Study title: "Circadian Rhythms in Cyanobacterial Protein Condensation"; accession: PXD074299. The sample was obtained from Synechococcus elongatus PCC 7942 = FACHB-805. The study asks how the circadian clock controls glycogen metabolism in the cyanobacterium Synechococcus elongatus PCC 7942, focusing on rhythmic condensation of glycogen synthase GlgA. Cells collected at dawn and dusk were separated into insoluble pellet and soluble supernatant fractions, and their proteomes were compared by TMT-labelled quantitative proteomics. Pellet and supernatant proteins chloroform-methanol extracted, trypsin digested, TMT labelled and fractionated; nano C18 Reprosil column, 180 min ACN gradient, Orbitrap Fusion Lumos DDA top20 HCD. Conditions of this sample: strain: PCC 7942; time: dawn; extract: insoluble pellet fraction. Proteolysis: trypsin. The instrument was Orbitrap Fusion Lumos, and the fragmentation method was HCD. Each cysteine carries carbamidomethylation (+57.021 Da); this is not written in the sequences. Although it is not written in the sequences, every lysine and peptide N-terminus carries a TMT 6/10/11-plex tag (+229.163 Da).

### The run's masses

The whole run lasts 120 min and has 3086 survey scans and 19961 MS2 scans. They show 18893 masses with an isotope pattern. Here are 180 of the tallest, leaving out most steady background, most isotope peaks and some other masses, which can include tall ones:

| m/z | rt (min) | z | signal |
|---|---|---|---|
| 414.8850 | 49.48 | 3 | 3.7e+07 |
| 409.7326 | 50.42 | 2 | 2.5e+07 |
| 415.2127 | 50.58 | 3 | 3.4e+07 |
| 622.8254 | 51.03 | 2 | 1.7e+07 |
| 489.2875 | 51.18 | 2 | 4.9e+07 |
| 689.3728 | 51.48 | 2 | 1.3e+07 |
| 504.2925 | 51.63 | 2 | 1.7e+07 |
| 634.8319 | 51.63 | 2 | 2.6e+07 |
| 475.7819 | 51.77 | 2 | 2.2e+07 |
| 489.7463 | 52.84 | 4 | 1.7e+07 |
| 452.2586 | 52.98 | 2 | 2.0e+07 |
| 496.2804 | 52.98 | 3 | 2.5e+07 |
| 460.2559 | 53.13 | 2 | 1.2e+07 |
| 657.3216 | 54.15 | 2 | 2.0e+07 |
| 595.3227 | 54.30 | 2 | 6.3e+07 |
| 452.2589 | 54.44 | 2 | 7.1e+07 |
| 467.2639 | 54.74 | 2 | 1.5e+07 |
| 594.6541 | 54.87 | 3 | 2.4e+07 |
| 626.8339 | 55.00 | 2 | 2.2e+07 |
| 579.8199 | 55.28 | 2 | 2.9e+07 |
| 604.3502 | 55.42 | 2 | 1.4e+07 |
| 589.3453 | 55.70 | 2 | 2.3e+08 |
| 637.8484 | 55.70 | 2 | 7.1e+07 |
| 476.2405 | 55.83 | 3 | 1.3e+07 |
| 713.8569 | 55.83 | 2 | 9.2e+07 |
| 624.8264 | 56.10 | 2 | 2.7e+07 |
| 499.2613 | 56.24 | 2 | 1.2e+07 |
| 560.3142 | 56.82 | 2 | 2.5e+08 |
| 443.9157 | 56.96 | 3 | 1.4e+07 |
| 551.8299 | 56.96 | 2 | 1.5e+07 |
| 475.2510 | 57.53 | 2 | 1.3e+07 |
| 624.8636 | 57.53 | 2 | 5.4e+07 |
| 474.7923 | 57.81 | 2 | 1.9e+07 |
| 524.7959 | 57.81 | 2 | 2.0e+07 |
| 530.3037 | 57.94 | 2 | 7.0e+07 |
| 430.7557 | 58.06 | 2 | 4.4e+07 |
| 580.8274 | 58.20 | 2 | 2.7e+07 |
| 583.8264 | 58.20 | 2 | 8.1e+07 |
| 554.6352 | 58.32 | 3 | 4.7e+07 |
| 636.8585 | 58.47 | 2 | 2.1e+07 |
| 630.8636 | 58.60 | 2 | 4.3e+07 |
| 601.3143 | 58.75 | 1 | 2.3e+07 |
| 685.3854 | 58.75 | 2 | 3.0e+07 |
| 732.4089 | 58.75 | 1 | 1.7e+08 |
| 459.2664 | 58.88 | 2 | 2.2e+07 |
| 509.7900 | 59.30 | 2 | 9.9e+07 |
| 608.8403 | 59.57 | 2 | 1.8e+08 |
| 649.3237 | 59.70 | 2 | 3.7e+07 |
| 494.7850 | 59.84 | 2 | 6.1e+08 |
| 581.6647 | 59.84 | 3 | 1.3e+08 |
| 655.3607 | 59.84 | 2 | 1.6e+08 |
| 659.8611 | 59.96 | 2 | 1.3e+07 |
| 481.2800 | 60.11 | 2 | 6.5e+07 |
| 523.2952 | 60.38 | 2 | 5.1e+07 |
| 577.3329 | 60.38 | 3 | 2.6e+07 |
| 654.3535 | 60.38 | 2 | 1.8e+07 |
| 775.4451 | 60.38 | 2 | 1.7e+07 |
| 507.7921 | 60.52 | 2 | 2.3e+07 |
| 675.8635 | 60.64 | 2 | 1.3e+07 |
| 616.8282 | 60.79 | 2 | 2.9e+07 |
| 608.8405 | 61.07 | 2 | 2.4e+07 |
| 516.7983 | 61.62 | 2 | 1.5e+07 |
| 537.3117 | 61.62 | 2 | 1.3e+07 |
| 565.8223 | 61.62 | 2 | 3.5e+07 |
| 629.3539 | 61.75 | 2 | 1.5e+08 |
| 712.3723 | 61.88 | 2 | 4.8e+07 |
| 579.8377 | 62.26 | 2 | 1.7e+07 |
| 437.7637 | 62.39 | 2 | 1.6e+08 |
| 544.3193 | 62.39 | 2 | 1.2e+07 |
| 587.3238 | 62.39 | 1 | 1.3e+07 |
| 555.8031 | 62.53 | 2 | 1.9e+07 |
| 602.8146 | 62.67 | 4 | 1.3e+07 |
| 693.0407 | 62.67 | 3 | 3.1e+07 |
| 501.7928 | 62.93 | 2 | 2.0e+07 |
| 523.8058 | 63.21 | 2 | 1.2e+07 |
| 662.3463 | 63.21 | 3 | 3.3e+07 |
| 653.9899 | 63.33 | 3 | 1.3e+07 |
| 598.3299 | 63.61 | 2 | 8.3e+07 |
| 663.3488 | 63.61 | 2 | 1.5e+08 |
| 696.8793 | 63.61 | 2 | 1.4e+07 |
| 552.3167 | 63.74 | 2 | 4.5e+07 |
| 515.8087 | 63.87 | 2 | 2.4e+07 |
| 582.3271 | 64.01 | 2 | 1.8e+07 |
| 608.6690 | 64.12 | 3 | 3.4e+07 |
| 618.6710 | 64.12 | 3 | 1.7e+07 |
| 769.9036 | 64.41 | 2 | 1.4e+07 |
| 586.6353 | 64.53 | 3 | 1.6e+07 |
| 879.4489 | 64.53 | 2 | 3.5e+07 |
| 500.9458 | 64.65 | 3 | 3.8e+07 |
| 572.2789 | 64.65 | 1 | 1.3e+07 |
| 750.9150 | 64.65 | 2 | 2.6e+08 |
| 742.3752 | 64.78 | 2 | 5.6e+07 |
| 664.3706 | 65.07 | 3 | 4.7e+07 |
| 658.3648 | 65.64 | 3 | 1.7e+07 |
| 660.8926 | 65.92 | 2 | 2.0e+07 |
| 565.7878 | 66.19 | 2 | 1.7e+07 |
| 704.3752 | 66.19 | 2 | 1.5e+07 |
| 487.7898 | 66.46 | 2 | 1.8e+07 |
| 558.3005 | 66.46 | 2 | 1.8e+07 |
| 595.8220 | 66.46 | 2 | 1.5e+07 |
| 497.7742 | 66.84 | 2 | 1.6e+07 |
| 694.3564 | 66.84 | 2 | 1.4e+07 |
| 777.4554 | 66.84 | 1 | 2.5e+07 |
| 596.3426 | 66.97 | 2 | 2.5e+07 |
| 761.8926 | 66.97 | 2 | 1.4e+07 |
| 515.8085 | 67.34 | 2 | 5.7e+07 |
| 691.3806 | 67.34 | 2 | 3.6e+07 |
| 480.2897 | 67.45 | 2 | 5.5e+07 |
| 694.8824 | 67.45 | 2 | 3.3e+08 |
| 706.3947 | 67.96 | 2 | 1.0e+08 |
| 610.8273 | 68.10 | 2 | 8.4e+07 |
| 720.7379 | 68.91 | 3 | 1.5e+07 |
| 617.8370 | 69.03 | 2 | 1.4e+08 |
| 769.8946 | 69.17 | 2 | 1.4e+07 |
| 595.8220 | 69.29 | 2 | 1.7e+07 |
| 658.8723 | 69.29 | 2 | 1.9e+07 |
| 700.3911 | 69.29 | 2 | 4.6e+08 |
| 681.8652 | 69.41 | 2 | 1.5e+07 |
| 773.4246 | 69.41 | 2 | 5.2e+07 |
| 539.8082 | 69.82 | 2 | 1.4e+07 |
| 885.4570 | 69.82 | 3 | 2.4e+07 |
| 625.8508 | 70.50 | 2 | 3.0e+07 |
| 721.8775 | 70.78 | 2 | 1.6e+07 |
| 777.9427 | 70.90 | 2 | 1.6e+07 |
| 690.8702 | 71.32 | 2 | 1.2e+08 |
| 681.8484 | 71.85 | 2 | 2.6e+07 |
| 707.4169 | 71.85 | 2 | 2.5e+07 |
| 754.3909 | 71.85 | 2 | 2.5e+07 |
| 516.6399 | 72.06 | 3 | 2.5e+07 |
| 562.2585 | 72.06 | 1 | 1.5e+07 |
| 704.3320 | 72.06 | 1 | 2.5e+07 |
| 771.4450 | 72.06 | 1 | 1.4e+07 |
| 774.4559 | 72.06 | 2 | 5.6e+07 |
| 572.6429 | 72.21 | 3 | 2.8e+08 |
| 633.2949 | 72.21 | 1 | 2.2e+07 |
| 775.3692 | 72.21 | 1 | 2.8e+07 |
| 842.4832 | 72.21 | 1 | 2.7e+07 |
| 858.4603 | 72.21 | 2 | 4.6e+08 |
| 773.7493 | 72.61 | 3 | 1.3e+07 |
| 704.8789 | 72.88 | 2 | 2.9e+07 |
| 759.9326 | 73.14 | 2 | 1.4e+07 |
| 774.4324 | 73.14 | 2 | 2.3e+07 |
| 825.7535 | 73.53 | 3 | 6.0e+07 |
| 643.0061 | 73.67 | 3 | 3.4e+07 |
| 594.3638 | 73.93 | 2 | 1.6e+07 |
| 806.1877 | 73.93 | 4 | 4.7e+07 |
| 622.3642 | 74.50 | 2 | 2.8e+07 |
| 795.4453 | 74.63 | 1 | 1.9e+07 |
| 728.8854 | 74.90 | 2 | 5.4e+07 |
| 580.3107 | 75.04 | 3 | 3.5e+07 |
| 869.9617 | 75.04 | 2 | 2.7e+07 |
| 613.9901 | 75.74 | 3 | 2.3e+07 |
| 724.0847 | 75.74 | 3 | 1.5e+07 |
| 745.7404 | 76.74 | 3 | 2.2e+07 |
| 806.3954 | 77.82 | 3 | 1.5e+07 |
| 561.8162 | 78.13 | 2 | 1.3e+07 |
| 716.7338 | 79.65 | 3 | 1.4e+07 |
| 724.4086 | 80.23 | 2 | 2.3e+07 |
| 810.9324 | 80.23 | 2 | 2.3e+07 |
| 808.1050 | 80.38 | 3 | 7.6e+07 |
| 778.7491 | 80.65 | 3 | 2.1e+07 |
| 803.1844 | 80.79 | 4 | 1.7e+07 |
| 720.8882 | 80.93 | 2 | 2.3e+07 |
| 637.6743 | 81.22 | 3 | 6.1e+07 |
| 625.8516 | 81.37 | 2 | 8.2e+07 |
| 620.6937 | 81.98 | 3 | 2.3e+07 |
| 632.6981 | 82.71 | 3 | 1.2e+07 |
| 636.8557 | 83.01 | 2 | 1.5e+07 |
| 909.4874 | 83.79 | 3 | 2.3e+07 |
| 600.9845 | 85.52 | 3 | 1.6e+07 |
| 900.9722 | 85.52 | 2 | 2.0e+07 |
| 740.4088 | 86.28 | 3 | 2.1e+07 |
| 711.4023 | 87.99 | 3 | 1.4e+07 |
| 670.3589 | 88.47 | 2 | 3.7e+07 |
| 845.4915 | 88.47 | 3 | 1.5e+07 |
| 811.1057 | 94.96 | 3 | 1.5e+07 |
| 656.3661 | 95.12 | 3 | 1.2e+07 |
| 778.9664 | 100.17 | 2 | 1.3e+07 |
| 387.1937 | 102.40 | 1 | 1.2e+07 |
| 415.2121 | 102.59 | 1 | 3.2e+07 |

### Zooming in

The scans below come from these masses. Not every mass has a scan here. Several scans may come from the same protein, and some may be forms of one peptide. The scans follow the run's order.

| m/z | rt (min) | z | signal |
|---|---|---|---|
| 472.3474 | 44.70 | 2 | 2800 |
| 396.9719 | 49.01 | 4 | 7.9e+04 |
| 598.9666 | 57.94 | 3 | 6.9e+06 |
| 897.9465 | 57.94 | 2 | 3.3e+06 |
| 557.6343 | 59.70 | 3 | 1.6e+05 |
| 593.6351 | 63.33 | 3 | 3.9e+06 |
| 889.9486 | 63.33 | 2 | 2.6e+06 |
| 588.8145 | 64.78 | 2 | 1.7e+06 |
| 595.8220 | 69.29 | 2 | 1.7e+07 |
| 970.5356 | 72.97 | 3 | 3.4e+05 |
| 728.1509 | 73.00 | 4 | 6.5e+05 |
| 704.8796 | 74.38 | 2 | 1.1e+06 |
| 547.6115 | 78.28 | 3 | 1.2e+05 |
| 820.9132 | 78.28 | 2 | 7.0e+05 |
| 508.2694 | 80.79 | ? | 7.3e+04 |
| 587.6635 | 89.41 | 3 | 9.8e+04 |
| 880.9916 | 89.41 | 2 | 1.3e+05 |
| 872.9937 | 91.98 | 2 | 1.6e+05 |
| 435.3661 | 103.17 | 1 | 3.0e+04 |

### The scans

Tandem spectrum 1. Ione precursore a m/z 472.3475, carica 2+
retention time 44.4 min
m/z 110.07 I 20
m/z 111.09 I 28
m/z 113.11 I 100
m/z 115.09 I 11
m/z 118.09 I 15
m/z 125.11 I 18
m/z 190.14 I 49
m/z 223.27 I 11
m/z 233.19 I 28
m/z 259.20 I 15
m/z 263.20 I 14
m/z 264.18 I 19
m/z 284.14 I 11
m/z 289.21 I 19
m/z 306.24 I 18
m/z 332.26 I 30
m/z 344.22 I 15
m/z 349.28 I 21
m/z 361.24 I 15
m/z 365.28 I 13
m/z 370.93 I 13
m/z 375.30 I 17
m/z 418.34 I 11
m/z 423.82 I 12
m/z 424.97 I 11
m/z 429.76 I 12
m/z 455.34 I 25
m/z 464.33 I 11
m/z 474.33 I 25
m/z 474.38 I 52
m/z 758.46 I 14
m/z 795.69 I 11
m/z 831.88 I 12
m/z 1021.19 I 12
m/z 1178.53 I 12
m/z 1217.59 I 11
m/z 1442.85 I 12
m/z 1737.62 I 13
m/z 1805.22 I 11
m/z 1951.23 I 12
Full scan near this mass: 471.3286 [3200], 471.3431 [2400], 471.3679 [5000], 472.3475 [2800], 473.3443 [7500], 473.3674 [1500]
Possible identities: not identified

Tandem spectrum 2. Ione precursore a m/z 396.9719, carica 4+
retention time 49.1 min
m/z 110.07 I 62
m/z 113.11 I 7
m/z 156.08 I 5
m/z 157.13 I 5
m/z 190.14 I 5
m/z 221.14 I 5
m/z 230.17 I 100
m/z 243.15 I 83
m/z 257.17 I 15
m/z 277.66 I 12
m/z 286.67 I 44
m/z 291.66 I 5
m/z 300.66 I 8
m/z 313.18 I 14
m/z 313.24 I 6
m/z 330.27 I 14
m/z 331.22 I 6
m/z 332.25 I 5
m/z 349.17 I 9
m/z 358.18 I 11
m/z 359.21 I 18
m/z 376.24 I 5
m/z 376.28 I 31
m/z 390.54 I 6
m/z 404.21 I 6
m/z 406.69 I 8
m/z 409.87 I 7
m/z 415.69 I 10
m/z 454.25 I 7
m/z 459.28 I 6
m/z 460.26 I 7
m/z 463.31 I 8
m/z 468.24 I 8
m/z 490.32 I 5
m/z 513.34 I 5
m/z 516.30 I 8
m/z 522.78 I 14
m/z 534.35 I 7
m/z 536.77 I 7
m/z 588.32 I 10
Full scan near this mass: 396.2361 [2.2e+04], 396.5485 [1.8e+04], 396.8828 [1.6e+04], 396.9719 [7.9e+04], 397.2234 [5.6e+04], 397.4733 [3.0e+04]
Possible identities:
* ERYEQHHK (confidence 99%)
Source protein: ATPase (Synpcc7942_0260, Q31RM7)
Matched peaks: Imm-H = 110.07; tag ion = 230.17; y2^2 = 257.17; a1 = 331.22; b1 = 359.21; y1 = 376.28; b4^2 = 404.21; b5^2 = 468.24; y2 = 513.34; b6^2 = 536.77

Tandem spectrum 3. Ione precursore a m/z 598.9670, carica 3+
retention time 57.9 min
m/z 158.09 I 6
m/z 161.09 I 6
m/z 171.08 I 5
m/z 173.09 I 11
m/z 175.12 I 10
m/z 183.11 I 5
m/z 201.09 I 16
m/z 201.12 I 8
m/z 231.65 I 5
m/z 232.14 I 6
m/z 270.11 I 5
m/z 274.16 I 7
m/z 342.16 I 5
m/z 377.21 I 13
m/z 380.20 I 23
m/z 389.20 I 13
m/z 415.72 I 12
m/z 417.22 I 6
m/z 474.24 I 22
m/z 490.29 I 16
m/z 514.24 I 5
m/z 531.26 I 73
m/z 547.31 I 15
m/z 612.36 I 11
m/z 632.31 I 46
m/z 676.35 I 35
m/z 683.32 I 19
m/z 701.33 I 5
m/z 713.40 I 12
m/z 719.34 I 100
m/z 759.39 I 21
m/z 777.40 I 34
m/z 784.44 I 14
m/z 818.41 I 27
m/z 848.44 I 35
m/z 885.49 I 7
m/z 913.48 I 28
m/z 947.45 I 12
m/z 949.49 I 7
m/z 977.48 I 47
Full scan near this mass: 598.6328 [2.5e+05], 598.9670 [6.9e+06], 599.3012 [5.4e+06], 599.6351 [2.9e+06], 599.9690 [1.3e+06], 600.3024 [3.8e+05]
Possible identities:
* M[Oxidation]LGETAEVSTGGGQGR (confidence 99%)
Source protein: ATPase (Synpcc7942_0260, Q31RM7)
Matched peaks: y1-17 = 158.09; int TA = 173.09; y1 = 175.12; int AE = 201.09; y2 = 232.14; b1 = 377.21; y4 = 417.22; y5 = 474.24; b2 = 490.29; y6-17 = 514.24; y6 = 531.26; b3 = 547.31; b4-64 = 612.36; y7 = 632.31; b4 = 676.35; y8-18 = 701.33; b5-64 = 713.40; y8 = 719.34; b5-18 = 759.39; b5 = 777.40; b6-64 = 784.44; y9 = 818.41; b6 = 848.44; b7-64 = 913.48; y10 = 947.45; a7 = 949.49; b7 = 977.48

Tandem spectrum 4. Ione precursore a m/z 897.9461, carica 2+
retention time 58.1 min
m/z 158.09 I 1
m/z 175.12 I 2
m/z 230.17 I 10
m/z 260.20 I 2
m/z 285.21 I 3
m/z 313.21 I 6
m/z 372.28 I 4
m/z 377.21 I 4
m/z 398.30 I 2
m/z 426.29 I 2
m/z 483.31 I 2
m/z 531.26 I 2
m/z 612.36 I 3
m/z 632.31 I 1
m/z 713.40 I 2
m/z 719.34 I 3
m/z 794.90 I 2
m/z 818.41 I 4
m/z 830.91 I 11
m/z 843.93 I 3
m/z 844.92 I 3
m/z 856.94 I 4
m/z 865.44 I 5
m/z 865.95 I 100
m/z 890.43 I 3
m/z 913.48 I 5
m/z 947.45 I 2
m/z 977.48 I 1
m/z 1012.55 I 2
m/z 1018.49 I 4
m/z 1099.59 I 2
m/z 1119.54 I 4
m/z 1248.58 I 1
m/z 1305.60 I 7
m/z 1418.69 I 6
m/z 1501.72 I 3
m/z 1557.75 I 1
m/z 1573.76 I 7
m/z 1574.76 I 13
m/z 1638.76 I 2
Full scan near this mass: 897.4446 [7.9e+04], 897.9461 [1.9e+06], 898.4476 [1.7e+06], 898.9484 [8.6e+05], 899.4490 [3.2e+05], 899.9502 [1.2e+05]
The same neutral mass as scan 3, at another charge and at about the same time. Shared peaks include that scan's b1, b7, y1, y6, y7, y8, y9 and y10.
Possible identities:
* M[Oxidation]LGETAEVSTGGGQGR (confidence 99%)
Source protein: ATPase (Synpcc7942_0260, Q31RM7)
Matched peaks: y1-17 = 158.09; y1 = 175.12; tag ion = 230.17; b1 = 377.21; b2-64 = 426.29; b3-64 = 483.31; y6 = 531.26; b4-64 = 612.36; y7 = 632.31; b5-64 = 713.40; y8 = 719.34; y9 = 818.41; prec-64^2 = 865.95; b7-64 = 913.48; y10 = 947.45; b7 = 977.48; b8-64 = 1012.55; y11 = 1018.49; b9-64 = 1099.59; y12 = 1119.54; y13 = 1248.58; y14 = 1305.60; y15 = 1418.69

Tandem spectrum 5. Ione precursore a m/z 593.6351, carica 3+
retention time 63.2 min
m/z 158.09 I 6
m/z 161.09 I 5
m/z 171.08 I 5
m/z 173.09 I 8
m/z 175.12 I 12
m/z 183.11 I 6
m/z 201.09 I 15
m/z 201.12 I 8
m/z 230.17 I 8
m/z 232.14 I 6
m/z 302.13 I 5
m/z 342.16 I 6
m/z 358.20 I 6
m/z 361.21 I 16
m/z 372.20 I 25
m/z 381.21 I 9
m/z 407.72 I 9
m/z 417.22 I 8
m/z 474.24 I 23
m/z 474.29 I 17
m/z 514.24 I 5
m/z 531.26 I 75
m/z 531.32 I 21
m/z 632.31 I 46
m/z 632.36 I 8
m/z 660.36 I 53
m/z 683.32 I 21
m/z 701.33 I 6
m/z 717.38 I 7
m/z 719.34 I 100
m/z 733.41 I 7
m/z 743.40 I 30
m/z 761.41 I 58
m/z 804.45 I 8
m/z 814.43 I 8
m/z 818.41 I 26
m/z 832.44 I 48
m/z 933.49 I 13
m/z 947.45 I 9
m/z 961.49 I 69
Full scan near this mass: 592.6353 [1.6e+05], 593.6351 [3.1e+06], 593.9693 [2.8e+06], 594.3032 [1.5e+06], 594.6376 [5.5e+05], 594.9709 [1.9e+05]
Relative to scan 4, the neutral mass is about 15.99 Da lighter. Recurring here: that scan's y1, y6, y7, y8, y9 and y10. Moved by the same mass: that scan's b1 to 361.21, b7 to 961.49.
Possible identities:
* MLGETAEVSTGGGQGR (confidence 99%)
Source protein: ATPase (Synpcc7942_0260, Q31RM7)
Matched peaks: y1-17 = 158.09; int TA = 173.09; y1 = 175.12; int AE = 201.09; tag ion = 230.17; y2 = 232.14; int ETA = 302.13; b1 = 361.21; y4 = 417.22; y5 = 474.24; b2 = 474.29; y6-17 = 514.24; y6 = 531.26; b3 = 531.32; y7 = 632.31; a4 = 632.36; b4 = 660.36; y8-18 = 701.33; y8 = 719.34; a5 = 733.41; b5-18 = 743.40; b5 = 761.41; a6 = 804.45; b6-18 = 814.43; y9 = 818.41; b6 = 832.44; a7 = 933.49; y10 = 947.45; b7 = 961.49

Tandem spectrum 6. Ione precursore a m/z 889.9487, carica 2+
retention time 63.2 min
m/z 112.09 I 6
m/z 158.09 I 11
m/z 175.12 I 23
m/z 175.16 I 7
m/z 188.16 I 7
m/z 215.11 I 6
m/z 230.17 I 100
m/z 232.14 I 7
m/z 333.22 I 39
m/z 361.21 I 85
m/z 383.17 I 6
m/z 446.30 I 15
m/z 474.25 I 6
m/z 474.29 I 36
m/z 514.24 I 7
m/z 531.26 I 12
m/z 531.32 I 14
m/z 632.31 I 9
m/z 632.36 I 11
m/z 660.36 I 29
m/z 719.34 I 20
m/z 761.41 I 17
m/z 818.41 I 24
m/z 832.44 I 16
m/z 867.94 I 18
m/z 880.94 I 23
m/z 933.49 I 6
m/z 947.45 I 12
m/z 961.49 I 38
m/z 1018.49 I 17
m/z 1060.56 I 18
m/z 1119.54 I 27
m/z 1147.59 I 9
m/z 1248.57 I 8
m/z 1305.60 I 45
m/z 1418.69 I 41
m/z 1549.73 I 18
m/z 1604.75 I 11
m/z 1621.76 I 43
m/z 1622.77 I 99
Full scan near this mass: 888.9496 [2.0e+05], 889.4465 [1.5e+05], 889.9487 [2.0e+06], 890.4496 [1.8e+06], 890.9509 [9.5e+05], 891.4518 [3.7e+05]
Same neutral mass as scan 5, in a different charge state and at about the same time. The peaks in common include scan 5's y1, y2, y5, y6, y7, y8, y9 and y10.
Possible identities:
* MLGETAEVSTGGGQGR (confidence 99%)
Source protein: ATPase (Synpcc7942_0260, Q31RM7)
Matched peaks: Imm-R-17 = 112.09; y1-17 = 158.09; y1 = 175.12; y2-17 = 215.11; tag ion = 230.17; y2 = 232.14; a1 = 333.22; b1 = 361.21; a2 = 446.30; y5 = 474.25; b2 = 474.29; y6-17 = 514.24; y6 = 531.26; b3 = 531.32; y7 = 632.31; a4 = 632.36; b4 = 660.36; y8 = 719.34; b5 = 761.41; y9 = 818.41; b6 = 832.44; prec-18^2 = 880.94; a7 = 933.49; y10 = 947.45; b7 = 961.49; y11 = 1018.49; b8 = 1060.56; y12 = 1119.54; b9 = 1147.59; y13 = 1248.57; y14 = 1305.60; y15 = 1418.69

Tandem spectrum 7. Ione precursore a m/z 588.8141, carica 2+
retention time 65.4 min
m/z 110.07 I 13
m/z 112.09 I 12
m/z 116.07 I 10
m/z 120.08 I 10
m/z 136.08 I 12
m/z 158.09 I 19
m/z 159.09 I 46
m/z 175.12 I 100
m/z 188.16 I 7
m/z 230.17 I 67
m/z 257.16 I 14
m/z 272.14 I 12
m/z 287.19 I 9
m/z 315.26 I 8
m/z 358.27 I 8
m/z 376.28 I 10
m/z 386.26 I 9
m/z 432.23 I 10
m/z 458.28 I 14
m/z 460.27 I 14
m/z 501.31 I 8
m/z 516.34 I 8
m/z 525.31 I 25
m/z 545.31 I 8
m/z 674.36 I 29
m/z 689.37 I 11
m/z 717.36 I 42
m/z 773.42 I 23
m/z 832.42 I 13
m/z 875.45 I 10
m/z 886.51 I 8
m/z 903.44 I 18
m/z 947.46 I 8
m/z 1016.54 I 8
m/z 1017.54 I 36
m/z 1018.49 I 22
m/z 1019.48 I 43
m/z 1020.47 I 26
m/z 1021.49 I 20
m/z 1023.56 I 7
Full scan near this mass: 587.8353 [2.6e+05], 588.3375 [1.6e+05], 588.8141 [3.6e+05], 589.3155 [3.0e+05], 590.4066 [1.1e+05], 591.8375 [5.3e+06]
Possible identities:
* GVSDEWVR (confidence 99%)
Source protein: Phasin family protein (Synpcc7942_2355, Q31KN4)
Matched peaks: Imm-R-17 = 112.09; y1-17 = 158.09; Imm-W = 159.09; y1 = 175.12; tag ion = 230.17; y2-17 = 257.16; b1 = 287.19; a2 = 358.27; b2 = 386.26; y3 = 460.27; a5 = 689.37; b5 = 717.36; a6 = 875.45; b6 = 903.44

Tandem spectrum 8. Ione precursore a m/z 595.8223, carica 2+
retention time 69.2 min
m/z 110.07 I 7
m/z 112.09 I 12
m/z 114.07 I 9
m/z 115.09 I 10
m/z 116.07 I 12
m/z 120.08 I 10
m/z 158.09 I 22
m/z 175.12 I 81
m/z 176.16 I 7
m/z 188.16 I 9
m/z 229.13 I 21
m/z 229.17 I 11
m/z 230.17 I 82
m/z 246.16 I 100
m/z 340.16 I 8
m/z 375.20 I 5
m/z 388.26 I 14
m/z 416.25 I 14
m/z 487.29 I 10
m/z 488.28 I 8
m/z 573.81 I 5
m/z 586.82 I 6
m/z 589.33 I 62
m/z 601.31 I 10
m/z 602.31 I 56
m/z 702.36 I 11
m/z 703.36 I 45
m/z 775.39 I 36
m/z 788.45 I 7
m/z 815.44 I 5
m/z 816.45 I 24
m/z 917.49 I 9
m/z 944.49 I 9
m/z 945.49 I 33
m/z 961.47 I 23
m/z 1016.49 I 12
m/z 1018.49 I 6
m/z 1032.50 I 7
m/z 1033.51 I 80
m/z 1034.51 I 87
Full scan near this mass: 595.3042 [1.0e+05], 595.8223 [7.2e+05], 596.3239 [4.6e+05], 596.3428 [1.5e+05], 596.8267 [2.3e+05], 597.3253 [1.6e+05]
Possible identities:
* WADTLEAR (confidence 99%)
Source protein: YbjN domain-containing protein (Synpcc7942_1412, Q31NC7)
Matched peaks: Imm-R-17 = 112.09; y1-17 = 158.09; y1 = 175.12; y2-17 = 229.13; tag ion = 230.17; y2 = 246.16; y3 = 375.20; a1 = 388.26; b1 = 416.25; b2 = 487.29; y4 = 488.28; prec-18^2 = 586.82; y5 = 589.33; b3 = 602.31; b4 = 703.36; y7 = 775.39; a5 = 788.45; b5 = 816.45; a6 = 917.49; b6 = 945.49

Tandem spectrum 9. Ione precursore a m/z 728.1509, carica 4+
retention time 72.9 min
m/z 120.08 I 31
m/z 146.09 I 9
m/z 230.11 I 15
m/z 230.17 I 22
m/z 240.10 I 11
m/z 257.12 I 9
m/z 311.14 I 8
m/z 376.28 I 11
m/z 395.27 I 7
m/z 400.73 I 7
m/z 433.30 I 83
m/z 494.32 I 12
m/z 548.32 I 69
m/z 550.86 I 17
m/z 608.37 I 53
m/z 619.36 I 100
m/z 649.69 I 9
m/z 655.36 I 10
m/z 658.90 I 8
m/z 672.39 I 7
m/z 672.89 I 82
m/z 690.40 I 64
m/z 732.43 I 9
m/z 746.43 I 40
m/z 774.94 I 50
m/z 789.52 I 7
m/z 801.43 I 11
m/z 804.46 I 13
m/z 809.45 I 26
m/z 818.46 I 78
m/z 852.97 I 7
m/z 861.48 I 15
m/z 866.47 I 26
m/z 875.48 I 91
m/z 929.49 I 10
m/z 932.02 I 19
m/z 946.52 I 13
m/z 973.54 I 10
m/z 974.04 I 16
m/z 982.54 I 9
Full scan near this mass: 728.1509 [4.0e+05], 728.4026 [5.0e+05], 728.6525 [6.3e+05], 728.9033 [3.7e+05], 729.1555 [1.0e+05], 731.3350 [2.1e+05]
Possible identities:
* TKTPTLDEFGSNLTQQAADGK (confidence 98%)
Source protein: ATPase (Synpcc7942_0260, Q31RM7)
Matched peaks: Imm-F = 120.08; int TQ = 230.11; tag ion = 230.17; int QQ = 257.12; y1 = 376.28; b3^2 = 395.27; y6-18^2 = 400.73; y2 = 433.30; b5^2 = 494.32; y3 = 548.32; b6^2 = 550.86; b7^2 = 608.37; y4 = 619.36; y5-18 = 672.39; b8^2 = 672.89; y5 = 690.40; b9^2 = 746.43; b10^2 = 774.94; b3 = 789.52; y6-17 = 801.43; b11-18^2 = 809.45; y6 = 818.46; b12-18^2 = 866.47; b12^2 = 875.48; y7-17 = 929.49; b13^2 = 932.02; y7 = 946.52; b14-18^2 = 973.54; b14-17^2 = 974.04; b14^2 = 982.54

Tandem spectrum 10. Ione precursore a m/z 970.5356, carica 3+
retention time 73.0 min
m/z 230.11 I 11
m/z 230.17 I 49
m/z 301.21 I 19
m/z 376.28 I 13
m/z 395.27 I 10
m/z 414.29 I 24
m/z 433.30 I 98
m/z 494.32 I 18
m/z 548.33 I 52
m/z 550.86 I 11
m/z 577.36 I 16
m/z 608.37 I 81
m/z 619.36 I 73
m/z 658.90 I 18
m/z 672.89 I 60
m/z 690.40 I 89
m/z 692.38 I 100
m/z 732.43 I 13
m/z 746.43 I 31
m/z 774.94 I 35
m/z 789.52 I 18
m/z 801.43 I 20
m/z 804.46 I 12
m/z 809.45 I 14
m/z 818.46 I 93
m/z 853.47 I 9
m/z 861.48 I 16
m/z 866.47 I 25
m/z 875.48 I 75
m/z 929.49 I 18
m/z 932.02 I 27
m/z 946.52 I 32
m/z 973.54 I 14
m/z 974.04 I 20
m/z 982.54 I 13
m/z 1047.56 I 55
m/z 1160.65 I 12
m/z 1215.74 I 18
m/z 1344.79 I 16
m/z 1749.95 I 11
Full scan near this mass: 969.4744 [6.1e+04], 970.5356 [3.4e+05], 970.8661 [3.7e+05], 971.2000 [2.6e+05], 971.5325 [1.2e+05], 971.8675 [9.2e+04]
The same neutral mass as scan 9, in a different charge state and at about the same time. Shared peaks include that scan's b14^2, y1, y2, y3, y4, y5, y6 and y7.
Possible identities:
* TKTPTLDEFGSNLTQQAADGK (confidence 99%)
Source protein: ATPase (Synpcc7942_0260, Q31RM7)
Matched peaks: int TQ = 230.11; tag ion = 230.17; y1 = 376.28; b3^2 = 395.27; y2 = 433.30; b5^2 = 494.32; y3 = 548.33; b6^2 = 550.86; b7^2 = 608.37; y4 = 619.36; b8^2 = 672.89; y5 = 690.40; b9^2 = 746.43; b10^2 = 774.94; b3 = 789.52; y6-17 = 801.43; b11-18^2 = 809.45; y6 = 818.46; b12-18^2 = 866.47; b12^2 = 875.48; y7-17 = 929.49; b13^2 = 932.02; y7 = 946.52; b14-18^2 = 973.54; b14-17^2 = 974.04; b14^2 = 982.54; y8 = 1047.56; y9 = 1160.65; b7 = 1215.74; b8 = 1344.79; b12 = 1749.95

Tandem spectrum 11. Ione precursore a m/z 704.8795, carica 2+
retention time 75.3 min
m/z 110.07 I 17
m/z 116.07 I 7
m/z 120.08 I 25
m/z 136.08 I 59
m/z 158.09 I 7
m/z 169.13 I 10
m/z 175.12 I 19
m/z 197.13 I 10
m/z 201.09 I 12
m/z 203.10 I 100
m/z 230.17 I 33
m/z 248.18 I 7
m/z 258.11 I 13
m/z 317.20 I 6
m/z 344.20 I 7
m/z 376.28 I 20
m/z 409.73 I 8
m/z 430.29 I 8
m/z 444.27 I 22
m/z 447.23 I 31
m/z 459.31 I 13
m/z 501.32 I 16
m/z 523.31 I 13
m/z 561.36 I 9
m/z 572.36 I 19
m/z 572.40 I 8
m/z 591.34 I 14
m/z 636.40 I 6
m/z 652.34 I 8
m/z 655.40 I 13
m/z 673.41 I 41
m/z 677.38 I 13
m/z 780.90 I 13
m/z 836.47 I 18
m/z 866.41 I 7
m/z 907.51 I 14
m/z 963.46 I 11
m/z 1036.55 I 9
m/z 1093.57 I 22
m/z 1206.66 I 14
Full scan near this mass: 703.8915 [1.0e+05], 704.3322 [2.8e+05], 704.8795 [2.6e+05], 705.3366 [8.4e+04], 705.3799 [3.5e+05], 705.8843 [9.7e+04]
Possible identities:
* SIAATYAEGLPS (confidence 99%)
Source protein: YbjN domain-containing protein (Synpcc7942_1412, Q31NC7)
Matched peaks: Imm-Y = 136.08; int AE = 201.09; y2 = 203.10; tag ion = 230.17; int AEG = 258.11; b1 = 317.20; b2 = 430.29; b3 = 501.32; b4 = 572.36; b5-18 = 655.40; b5 = 673.41; b6 = 836.47; b7 = 907.51; b8 = 1036.55; b9 = 1093.57; b10 = 1206.66

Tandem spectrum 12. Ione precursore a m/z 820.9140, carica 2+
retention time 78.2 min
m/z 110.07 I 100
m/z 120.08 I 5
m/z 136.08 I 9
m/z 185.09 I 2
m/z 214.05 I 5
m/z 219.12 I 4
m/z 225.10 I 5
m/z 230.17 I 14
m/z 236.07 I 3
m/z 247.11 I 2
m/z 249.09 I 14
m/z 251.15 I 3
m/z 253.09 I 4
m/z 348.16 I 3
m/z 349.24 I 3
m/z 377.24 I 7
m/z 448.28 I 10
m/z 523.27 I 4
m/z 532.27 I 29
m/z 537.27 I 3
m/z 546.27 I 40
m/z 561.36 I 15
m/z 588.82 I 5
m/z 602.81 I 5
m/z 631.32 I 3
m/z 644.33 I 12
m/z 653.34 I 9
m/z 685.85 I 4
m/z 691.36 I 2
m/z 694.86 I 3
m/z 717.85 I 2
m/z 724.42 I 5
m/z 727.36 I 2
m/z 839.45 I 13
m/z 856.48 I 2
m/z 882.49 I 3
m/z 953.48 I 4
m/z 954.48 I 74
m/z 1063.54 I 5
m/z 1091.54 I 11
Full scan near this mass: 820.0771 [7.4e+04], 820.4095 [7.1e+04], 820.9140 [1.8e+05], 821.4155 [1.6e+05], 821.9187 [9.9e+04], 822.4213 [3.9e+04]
Possible identities:
* FALYDDHITM[Oxidation]VA (confidence 99%)
Source protein: YbjN domain-containing protein (Synpcc7942_1412, Q31NC7)
Matched peaks: Imm-H = 110.07; Imm-F = 120.08; Imm-Y = 136.08; int M[Oxidation]V-28 = 219.12; int DH-28 = 225.10; tag ion = 230.17; int M[Oxidation]V = 247.11; int TM[Oxidation] = 249.09; int HI = 251.15; int DH = 253.09; int TM[Oxidation]V = 348.16; a1 = 349.24; b1 = 377.24; b2 = 448.28; y5-18 = 532.27; b7-18^2 = 537.27; b7^2 = 546.27; b3 = 561.36; b8^2 = 602.81; b9-18^2 = 644.33; b9^2 = 653.34; b10-18^2 = 717.85; b4 = 724.42; b5 = 839.45; b6 = 954.48; a7 = 1063.54; b7 = 1091.54

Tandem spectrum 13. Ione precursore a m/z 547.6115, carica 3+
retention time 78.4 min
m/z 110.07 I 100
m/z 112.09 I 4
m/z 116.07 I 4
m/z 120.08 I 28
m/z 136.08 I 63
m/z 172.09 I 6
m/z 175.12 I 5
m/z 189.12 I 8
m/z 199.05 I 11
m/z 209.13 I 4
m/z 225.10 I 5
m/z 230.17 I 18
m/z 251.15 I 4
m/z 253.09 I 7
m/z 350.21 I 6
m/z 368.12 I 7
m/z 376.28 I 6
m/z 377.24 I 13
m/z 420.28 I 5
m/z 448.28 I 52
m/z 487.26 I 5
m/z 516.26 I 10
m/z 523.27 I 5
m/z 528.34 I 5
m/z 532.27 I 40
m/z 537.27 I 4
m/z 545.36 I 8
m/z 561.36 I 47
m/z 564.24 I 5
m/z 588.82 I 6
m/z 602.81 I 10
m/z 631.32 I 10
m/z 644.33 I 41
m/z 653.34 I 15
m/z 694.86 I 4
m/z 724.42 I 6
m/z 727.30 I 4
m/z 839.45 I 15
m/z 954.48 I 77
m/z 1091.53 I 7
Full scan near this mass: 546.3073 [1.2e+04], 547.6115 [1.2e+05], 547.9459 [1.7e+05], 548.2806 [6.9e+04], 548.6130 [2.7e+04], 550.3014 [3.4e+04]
Same neutral mass as scan 12, in a different charge state and at about the same time. The peaks in common include that scan's b2, b3, b4, b5, b6, b7, b8^2 and b9^2.
Possible identities:
* FALYDDHITM[Oxidation]VA (confidence 99%)
Source protein: YbjN domain-containing protein (Synpcc7942_1412, Q31NC7)
Matched peaks: Imm-H = 110.07; Imm-F = 120.08; Imm-Y = 136.08; y2 = 189.12; int DH-28 = 225.10; tag ion = 230.17; int HI = 251.15; int DH = 253.09; int DDH = 368.12; b1 = 377.24; a2 = 420.28; b2 = 448.28; y5-18 = 532.27; b7-18^2 = 537.27; b3 = 561.36; b8^2 = 602.81; b9-18^2 = 644.33; b9^2 = 653.34; b4 = 724.42; b5 = 839.45; b6 = 954.48; b7 = 1091.53

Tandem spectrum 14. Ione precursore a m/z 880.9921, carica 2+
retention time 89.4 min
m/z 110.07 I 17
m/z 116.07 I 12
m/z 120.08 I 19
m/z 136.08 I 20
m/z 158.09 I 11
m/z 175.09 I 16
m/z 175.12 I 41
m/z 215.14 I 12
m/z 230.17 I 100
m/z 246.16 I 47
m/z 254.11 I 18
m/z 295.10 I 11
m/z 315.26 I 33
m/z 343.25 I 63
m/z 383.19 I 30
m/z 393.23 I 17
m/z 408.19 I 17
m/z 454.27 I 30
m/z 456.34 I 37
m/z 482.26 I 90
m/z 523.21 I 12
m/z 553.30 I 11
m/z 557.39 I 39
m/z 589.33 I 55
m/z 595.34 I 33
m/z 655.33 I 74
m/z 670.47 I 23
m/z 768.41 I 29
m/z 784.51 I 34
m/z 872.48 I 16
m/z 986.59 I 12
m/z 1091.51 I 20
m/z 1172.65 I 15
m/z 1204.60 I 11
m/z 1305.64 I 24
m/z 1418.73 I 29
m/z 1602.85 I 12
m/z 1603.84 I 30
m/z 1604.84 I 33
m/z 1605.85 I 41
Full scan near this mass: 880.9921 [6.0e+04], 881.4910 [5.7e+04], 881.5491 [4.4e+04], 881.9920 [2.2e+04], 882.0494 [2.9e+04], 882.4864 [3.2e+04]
Against scan 8, this peptide measures about 570.34 Da heavier. The peaks in common include that scan's y1, y2 and y5. Shifted by that mass: scan 8's b1 to 986.59 (b6 here), b3 to 1172.65 (b8 here).
Possible identities:
* LLTLNW[Oxidation]ADTLEAR (confidence 90%)
Source protein: YbjN domain-containing protein (Synpcc7942_1412, Q31NC7)
Matched peaks: y1-17 = 158.09; y1 = 175.12; int LT = 215.14; tag ion = 230.17; y2 = 246.16; a1 = 315.26; b1 = 343.25; b2 = 456.34; b3 = 557.39; y5 = 589.33; b4 = 670.47; b5 = 784.51; prec-17^2 = 872.48; b6 = 986.59; y9 = 1091.51; b8 = 1172.65; y10 = 1204.60; y11 = 1305.64; y12 = 1418.73

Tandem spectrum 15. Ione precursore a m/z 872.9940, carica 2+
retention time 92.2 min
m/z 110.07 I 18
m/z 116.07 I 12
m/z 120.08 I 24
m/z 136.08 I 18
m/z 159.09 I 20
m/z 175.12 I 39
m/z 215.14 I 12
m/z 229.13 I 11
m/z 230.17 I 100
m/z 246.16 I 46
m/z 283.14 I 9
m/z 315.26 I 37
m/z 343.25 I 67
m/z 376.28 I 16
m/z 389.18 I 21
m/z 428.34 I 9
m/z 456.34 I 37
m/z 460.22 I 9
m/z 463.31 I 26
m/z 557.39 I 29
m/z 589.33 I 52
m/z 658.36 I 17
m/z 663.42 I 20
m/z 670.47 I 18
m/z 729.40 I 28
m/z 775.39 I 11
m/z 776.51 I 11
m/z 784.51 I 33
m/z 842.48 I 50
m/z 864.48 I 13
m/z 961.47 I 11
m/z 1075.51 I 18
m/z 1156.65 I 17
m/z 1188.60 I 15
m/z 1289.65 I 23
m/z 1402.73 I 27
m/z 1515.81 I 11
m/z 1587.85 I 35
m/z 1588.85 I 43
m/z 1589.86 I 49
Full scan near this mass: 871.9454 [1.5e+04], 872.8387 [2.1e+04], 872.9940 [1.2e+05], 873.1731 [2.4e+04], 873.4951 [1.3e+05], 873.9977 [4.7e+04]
Compared with scan 14, this peptide measures about 16.00 Da lighter. Shared peaks include scan 14's b1, b2, b3, b4, b5, y1, y2 and y5. Moved by the same mass: that scan's b8 to 1156.65, y9 to 1075.51, y10 to 1188.60, y11 to 1289.65, y12 to 1402.73.
Possible identities:
* LLTLNWADTLEAR (confidence 99%)
Source protein: YbjN domain-containing protein (Synpcc7942_1412, Q31NC7)
Matched peaks: Imm-W = 159.09; y1 = 175.12; int LT = 215.14; y2-17 = 229.13; tag ion = 230.17; y2 = 246.16; a1 = 315.26; b1 = 343.25; a2 = 428.34; b2 = 456.34; b3 = 557.39; y5 = 589.33; b4 = 670.47; y7 = 775.39; b5 = 784.51; prec-17^2 = 864.48; y8 = 961.47; y9 = 1075.51; b8 = 1156.65; y10 = 1188.60; y11 = 1289.65; y12 = 1402.73

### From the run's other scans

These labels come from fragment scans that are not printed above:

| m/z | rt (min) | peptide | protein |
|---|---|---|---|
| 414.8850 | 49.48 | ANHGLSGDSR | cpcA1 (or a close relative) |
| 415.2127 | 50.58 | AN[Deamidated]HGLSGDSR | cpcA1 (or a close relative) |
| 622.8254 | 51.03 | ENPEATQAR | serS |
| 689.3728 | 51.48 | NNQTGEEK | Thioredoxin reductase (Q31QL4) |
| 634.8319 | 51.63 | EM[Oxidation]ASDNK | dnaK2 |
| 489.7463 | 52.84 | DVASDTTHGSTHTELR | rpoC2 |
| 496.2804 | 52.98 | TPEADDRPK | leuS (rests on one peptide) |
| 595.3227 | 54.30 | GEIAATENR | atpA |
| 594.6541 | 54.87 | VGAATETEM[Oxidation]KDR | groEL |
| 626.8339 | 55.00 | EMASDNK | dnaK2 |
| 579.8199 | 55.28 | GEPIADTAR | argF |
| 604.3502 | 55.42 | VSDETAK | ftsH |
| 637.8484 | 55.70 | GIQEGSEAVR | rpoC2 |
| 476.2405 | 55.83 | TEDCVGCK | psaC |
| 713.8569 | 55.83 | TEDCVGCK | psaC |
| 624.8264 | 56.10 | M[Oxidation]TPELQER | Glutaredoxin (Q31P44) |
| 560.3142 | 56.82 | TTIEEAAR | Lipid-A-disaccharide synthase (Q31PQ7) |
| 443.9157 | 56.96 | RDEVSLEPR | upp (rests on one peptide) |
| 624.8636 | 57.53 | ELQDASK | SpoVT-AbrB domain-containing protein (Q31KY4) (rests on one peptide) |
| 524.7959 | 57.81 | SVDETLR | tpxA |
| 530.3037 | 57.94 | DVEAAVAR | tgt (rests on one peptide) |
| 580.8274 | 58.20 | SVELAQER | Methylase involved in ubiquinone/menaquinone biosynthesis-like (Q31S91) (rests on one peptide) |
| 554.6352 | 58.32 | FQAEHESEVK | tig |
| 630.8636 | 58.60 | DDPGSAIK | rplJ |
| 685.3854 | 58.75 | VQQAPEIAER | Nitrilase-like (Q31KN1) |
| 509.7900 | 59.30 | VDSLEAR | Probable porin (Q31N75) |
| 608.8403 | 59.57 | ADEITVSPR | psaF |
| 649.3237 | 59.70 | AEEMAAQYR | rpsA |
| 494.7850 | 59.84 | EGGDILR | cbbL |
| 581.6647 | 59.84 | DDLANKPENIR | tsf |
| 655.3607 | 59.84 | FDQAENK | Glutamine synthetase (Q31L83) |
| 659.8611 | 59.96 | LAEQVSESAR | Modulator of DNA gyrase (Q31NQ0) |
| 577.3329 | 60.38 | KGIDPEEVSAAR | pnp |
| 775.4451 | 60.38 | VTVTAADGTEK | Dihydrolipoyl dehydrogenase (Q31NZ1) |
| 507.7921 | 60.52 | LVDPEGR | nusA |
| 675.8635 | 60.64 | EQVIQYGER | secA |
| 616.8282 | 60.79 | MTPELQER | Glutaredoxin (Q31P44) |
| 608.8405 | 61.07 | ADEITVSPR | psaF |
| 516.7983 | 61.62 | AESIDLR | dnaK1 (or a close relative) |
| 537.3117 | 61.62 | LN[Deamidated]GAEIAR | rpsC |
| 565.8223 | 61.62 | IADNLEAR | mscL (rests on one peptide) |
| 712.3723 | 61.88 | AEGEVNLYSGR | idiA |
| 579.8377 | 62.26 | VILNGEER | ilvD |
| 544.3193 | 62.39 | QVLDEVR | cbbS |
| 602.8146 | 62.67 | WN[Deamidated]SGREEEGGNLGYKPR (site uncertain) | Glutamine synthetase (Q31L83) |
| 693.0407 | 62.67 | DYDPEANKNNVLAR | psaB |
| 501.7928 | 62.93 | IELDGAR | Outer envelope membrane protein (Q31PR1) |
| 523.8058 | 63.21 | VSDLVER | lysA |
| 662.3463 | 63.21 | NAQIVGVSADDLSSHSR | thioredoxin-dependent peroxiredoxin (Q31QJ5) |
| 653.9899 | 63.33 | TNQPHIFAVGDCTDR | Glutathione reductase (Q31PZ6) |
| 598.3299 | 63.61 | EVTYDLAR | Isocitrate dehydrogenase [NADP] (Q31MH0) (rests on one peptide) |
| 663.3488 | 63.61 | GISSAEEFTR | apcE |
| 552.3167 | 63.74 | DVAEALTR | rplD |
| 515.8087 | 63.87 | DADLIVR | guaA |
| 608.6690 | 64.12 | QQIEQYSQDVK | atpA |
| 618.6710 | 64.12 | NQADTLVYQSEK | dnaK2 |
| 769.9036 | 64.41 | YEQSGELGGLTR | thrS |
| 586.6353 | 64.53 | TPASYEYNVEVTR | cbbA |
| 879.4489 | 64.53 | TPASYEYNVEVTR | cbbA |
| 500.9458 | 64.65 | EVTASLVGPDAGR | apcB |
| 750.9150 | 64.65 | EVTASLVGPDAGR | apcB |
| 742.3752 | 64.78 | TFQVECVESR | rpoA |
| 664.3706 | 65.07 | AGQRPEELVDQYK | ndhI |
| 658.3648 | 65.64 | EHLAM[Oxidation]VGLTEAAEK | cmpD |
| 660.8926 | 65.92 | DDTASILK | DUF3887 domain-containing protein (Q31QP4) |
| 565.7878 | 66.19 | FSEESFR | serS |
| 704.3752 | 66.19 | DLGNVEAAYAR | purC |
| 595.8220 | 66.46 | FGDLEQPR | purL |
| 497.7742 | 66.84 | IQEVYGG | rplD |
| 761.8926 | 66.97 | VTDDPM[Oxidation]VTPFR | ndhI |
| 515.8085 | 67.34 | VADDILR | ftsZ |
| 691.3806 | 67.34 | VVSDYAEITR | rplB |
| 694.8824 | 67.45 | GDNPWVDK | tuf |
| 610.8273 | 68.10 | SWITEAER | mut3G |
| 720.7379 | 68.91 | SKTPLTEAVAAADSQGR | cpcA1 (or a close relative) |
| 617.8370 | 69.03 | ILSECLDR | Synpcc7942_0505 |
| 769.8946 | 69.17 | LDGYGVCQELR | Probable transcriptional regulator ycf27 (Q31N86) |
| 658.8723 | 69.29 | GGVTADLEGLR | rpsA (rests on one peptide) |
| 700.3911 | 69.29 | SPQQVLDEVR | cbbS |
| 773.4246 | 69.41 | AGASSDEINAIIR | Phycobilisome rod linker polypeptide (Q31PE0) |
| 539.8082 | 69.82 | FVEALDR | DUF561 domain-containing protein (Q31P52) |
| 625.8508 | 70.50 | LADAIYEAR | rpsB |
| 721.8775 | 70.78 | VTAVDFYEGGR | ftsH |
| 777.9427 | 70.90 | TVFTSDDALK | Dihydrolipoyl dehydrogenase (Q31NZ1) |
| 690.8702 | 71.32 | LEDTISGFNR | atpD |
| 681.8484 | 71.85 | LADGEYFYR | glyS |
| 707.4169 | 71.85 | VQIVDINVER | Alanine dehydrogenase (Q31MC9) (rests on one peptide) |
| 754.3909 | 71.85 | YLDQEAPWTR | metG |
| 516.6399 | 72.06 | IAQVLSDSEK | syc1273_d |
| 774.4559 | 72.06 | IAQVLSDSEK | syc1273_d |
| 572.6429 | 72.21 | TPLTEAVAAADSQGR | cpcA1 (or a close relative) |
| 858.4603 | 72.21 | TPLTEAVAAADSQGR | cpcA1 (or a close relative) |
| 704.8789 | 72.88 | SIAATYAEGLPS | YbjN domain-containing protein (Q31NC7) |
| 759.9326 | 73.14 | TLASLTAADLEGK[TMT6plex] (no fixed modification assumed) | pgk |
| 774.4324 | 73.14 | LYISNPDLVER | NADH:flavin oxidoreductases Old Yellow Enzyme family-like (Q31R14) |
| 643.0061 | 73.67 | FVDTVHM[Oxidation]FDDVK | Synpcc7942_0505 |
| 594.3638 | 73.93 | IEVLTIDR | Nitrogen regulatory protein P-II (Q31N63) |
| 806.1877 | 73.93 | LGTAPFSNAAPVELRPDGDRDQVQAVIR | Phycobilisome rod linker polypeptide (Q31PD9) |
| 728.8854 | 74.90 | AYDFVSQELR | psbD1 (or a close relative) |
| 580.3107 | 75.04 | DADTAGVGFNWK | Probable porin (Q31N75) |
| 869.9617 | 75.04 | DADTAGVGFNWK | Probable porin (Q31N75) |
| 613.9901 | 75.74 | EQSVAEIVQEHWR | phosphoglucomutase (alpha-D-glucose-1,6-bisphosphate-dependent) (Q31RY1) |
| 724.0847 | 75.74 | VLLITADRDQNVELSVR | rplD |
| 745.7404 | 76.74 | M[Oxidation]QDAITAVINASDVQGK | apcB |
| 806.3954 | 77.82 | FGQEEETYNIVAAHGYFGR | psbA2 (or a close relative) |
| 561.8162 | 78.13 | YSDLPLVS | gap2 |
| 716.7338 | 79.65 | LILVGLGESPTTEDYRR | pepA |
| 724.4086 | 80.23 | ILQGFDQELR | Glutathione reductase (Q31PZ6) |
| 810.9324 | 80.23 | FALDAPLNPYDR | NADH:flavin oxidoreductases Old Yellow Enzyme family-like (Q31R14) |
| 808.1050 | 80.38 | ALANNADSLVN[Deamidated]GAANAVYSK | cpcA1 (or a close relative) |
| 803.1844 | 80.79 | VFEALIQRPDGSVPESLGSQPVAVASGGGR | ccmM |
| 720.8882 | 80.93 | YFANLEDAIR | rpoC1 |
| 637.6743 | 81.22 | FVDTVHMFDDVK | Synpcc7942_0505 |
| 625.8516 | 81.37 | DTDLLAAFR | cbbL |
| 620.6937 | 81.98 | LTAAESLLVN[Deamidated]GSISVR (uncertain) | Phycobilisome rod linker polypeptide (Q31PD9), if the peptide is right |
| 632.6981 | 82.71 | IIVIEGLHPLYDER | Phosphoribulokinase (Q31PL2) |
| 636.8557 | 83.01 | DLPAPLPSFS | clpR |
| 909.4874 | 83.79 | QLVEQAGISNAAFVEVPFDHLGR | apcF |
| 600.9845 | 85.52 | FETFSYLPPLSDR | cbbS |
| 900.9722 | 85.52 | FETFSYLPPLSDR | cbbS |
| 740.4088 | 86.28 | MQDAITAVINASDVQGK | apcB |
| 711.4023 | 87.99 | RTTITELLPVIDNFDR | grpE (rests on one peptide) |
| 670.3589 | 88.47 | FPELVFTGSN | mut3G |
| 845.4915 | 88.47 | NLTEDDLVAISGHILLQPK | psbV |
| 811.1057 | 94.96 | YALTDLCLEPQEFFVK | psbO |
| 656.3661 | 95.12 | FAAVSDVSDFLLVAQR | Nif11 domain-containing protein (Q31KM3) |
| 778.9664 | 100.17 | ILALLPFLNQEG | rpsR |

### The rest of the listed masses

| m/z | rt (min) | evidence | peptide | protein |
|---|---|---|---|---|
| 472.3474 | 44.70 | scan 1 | unlabelled | - |
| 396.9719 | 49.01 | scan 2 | ERYEQHHK | ATPase (Q31RM7) |
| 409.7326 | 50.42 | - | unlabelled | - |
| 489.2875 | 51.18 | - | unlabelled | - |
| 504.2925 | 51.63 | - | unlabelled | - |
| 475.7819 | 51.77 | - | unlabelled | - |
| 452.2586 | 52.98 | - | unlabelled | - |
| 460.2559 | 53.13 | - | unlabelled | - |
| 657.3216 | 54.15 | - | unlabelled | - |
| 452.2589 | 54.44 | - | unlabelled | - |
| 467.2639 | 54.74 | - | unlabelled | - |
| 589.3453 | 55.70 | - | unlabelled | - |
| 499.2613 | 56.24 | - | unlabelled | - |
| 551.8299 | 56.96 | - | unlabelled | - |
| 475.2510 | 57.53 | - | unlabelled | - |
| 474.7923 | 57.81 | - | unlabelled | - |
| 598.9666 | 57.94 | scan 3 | M[Oxidation]LGETAEVSTGGGQGR | ATPase (Q31RM7) |
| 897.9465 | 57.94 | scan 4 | M[Oxidation]LGETAEVSTGGGQGR | ATPase (Q31RM7) |
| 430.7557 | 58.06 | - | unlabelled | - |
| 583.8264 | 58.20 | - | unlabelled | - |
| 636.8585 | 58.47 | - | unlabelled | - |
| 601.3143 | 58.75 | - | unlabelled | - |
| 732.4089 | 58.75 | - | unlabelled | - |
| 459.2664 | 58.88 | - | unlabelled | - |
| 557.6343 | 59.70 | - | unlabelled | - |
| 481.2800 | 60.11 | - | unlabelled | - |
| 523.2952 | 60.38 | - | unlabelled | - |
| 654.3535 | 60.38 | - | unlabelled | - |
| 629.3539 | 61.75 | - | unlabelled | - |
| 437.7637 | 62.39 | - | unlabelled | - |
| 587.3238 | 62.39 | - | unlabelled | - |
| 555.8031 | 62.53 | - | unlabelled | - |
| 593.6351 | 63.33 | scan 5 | MLGETAEVSTGGGQGR | ATPase (Q31RM7) |
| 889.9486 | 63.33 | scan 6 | MLGETAEVSTGGGQGR | ATPase (Q31RM7) |
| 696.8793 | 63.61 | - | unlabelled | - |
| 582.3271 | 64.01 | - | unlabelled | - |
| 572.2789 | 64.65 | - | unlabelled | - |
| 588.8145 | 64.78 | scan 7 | GVSDEWVR | Phasin family protein (Q31KN4) |
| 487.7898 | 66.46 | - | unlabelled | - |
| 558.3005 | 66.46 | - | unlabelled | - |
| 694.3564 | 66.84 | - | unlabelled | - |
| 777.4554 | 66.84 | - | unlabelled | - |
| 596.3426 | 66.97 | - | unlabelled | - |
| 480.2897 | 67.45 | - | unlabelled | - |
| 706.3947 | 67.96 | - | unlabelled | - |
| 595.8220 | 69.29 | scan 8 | WADTLEAR | YbjN domain-containing protein (Q31NC7) |
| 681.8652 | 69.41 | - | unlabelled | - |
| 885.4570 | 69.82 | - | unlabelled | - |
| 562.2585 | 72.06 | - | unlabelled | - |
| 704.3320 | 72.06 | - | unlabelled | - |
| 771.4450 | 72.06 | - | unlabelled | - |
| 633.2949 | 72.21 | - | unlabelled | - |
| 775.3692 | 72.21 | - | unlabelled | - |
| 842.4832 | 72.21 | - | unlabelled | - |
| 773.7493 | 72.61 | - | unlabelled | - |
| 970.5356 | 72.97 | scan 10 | TKTPTLDEFGSNLTQQAADGK | ATPase (Q31RM7) |
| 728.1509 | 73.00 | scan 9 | TKTPTLDEFGSNLTQQAADGK | ATPase (Q31RM7) |
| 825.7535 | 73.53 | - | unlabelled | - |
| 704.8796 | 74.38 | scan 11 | SIAATYAEGLPS | YbjN domain-containing protein (Q31NC7) |
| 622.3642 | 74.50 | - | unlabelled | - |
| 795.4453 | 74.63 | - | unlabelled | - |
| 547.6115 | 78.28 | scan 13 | FALYDDHITM[Oxidation]VA | YbjN domain-containing protein (Q31NC7) |
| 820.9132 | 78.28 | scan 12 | FALYDDHITM[Oxidation]VA | YbjN domain-containing protein (Q31NC7) |
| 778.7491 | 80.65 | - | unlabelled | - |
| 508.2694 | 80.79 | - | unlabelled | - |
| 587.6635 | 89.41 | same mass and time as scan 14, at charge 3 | LLTLNW[Oxidation]ADTLEAR | YbjN domain-containing protein (Q31NC7) |
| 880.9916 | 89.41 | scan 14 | LLTLNW[Oxidation]ADTLEAR | YbjN domain-containing protein (Q31NC7) |
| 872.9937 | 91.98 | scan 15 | LLTLNWADTLEAR | YbjN domain-containing protein (Q31NC7) |
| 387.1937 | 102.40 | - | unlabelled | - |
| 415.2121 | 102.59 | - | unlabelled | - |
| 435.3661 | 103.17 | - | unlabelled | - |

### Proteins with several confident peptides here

- Scans 2, 3, 4, 5, 6, 9 and 10: 3 peptides of ATPase (Synpcc7942_0260, Q31RM7). These scans cover residues 141-177 and 355-362 of its 824 residues.
- Scans 8, 11, 12, 13, 14 and 15: 4 peptides of YbjN domain-containing protein (Synpcc7942_1412, Q31NC7). These scans cover residues 93-117 and 138-149 of its 149 residues.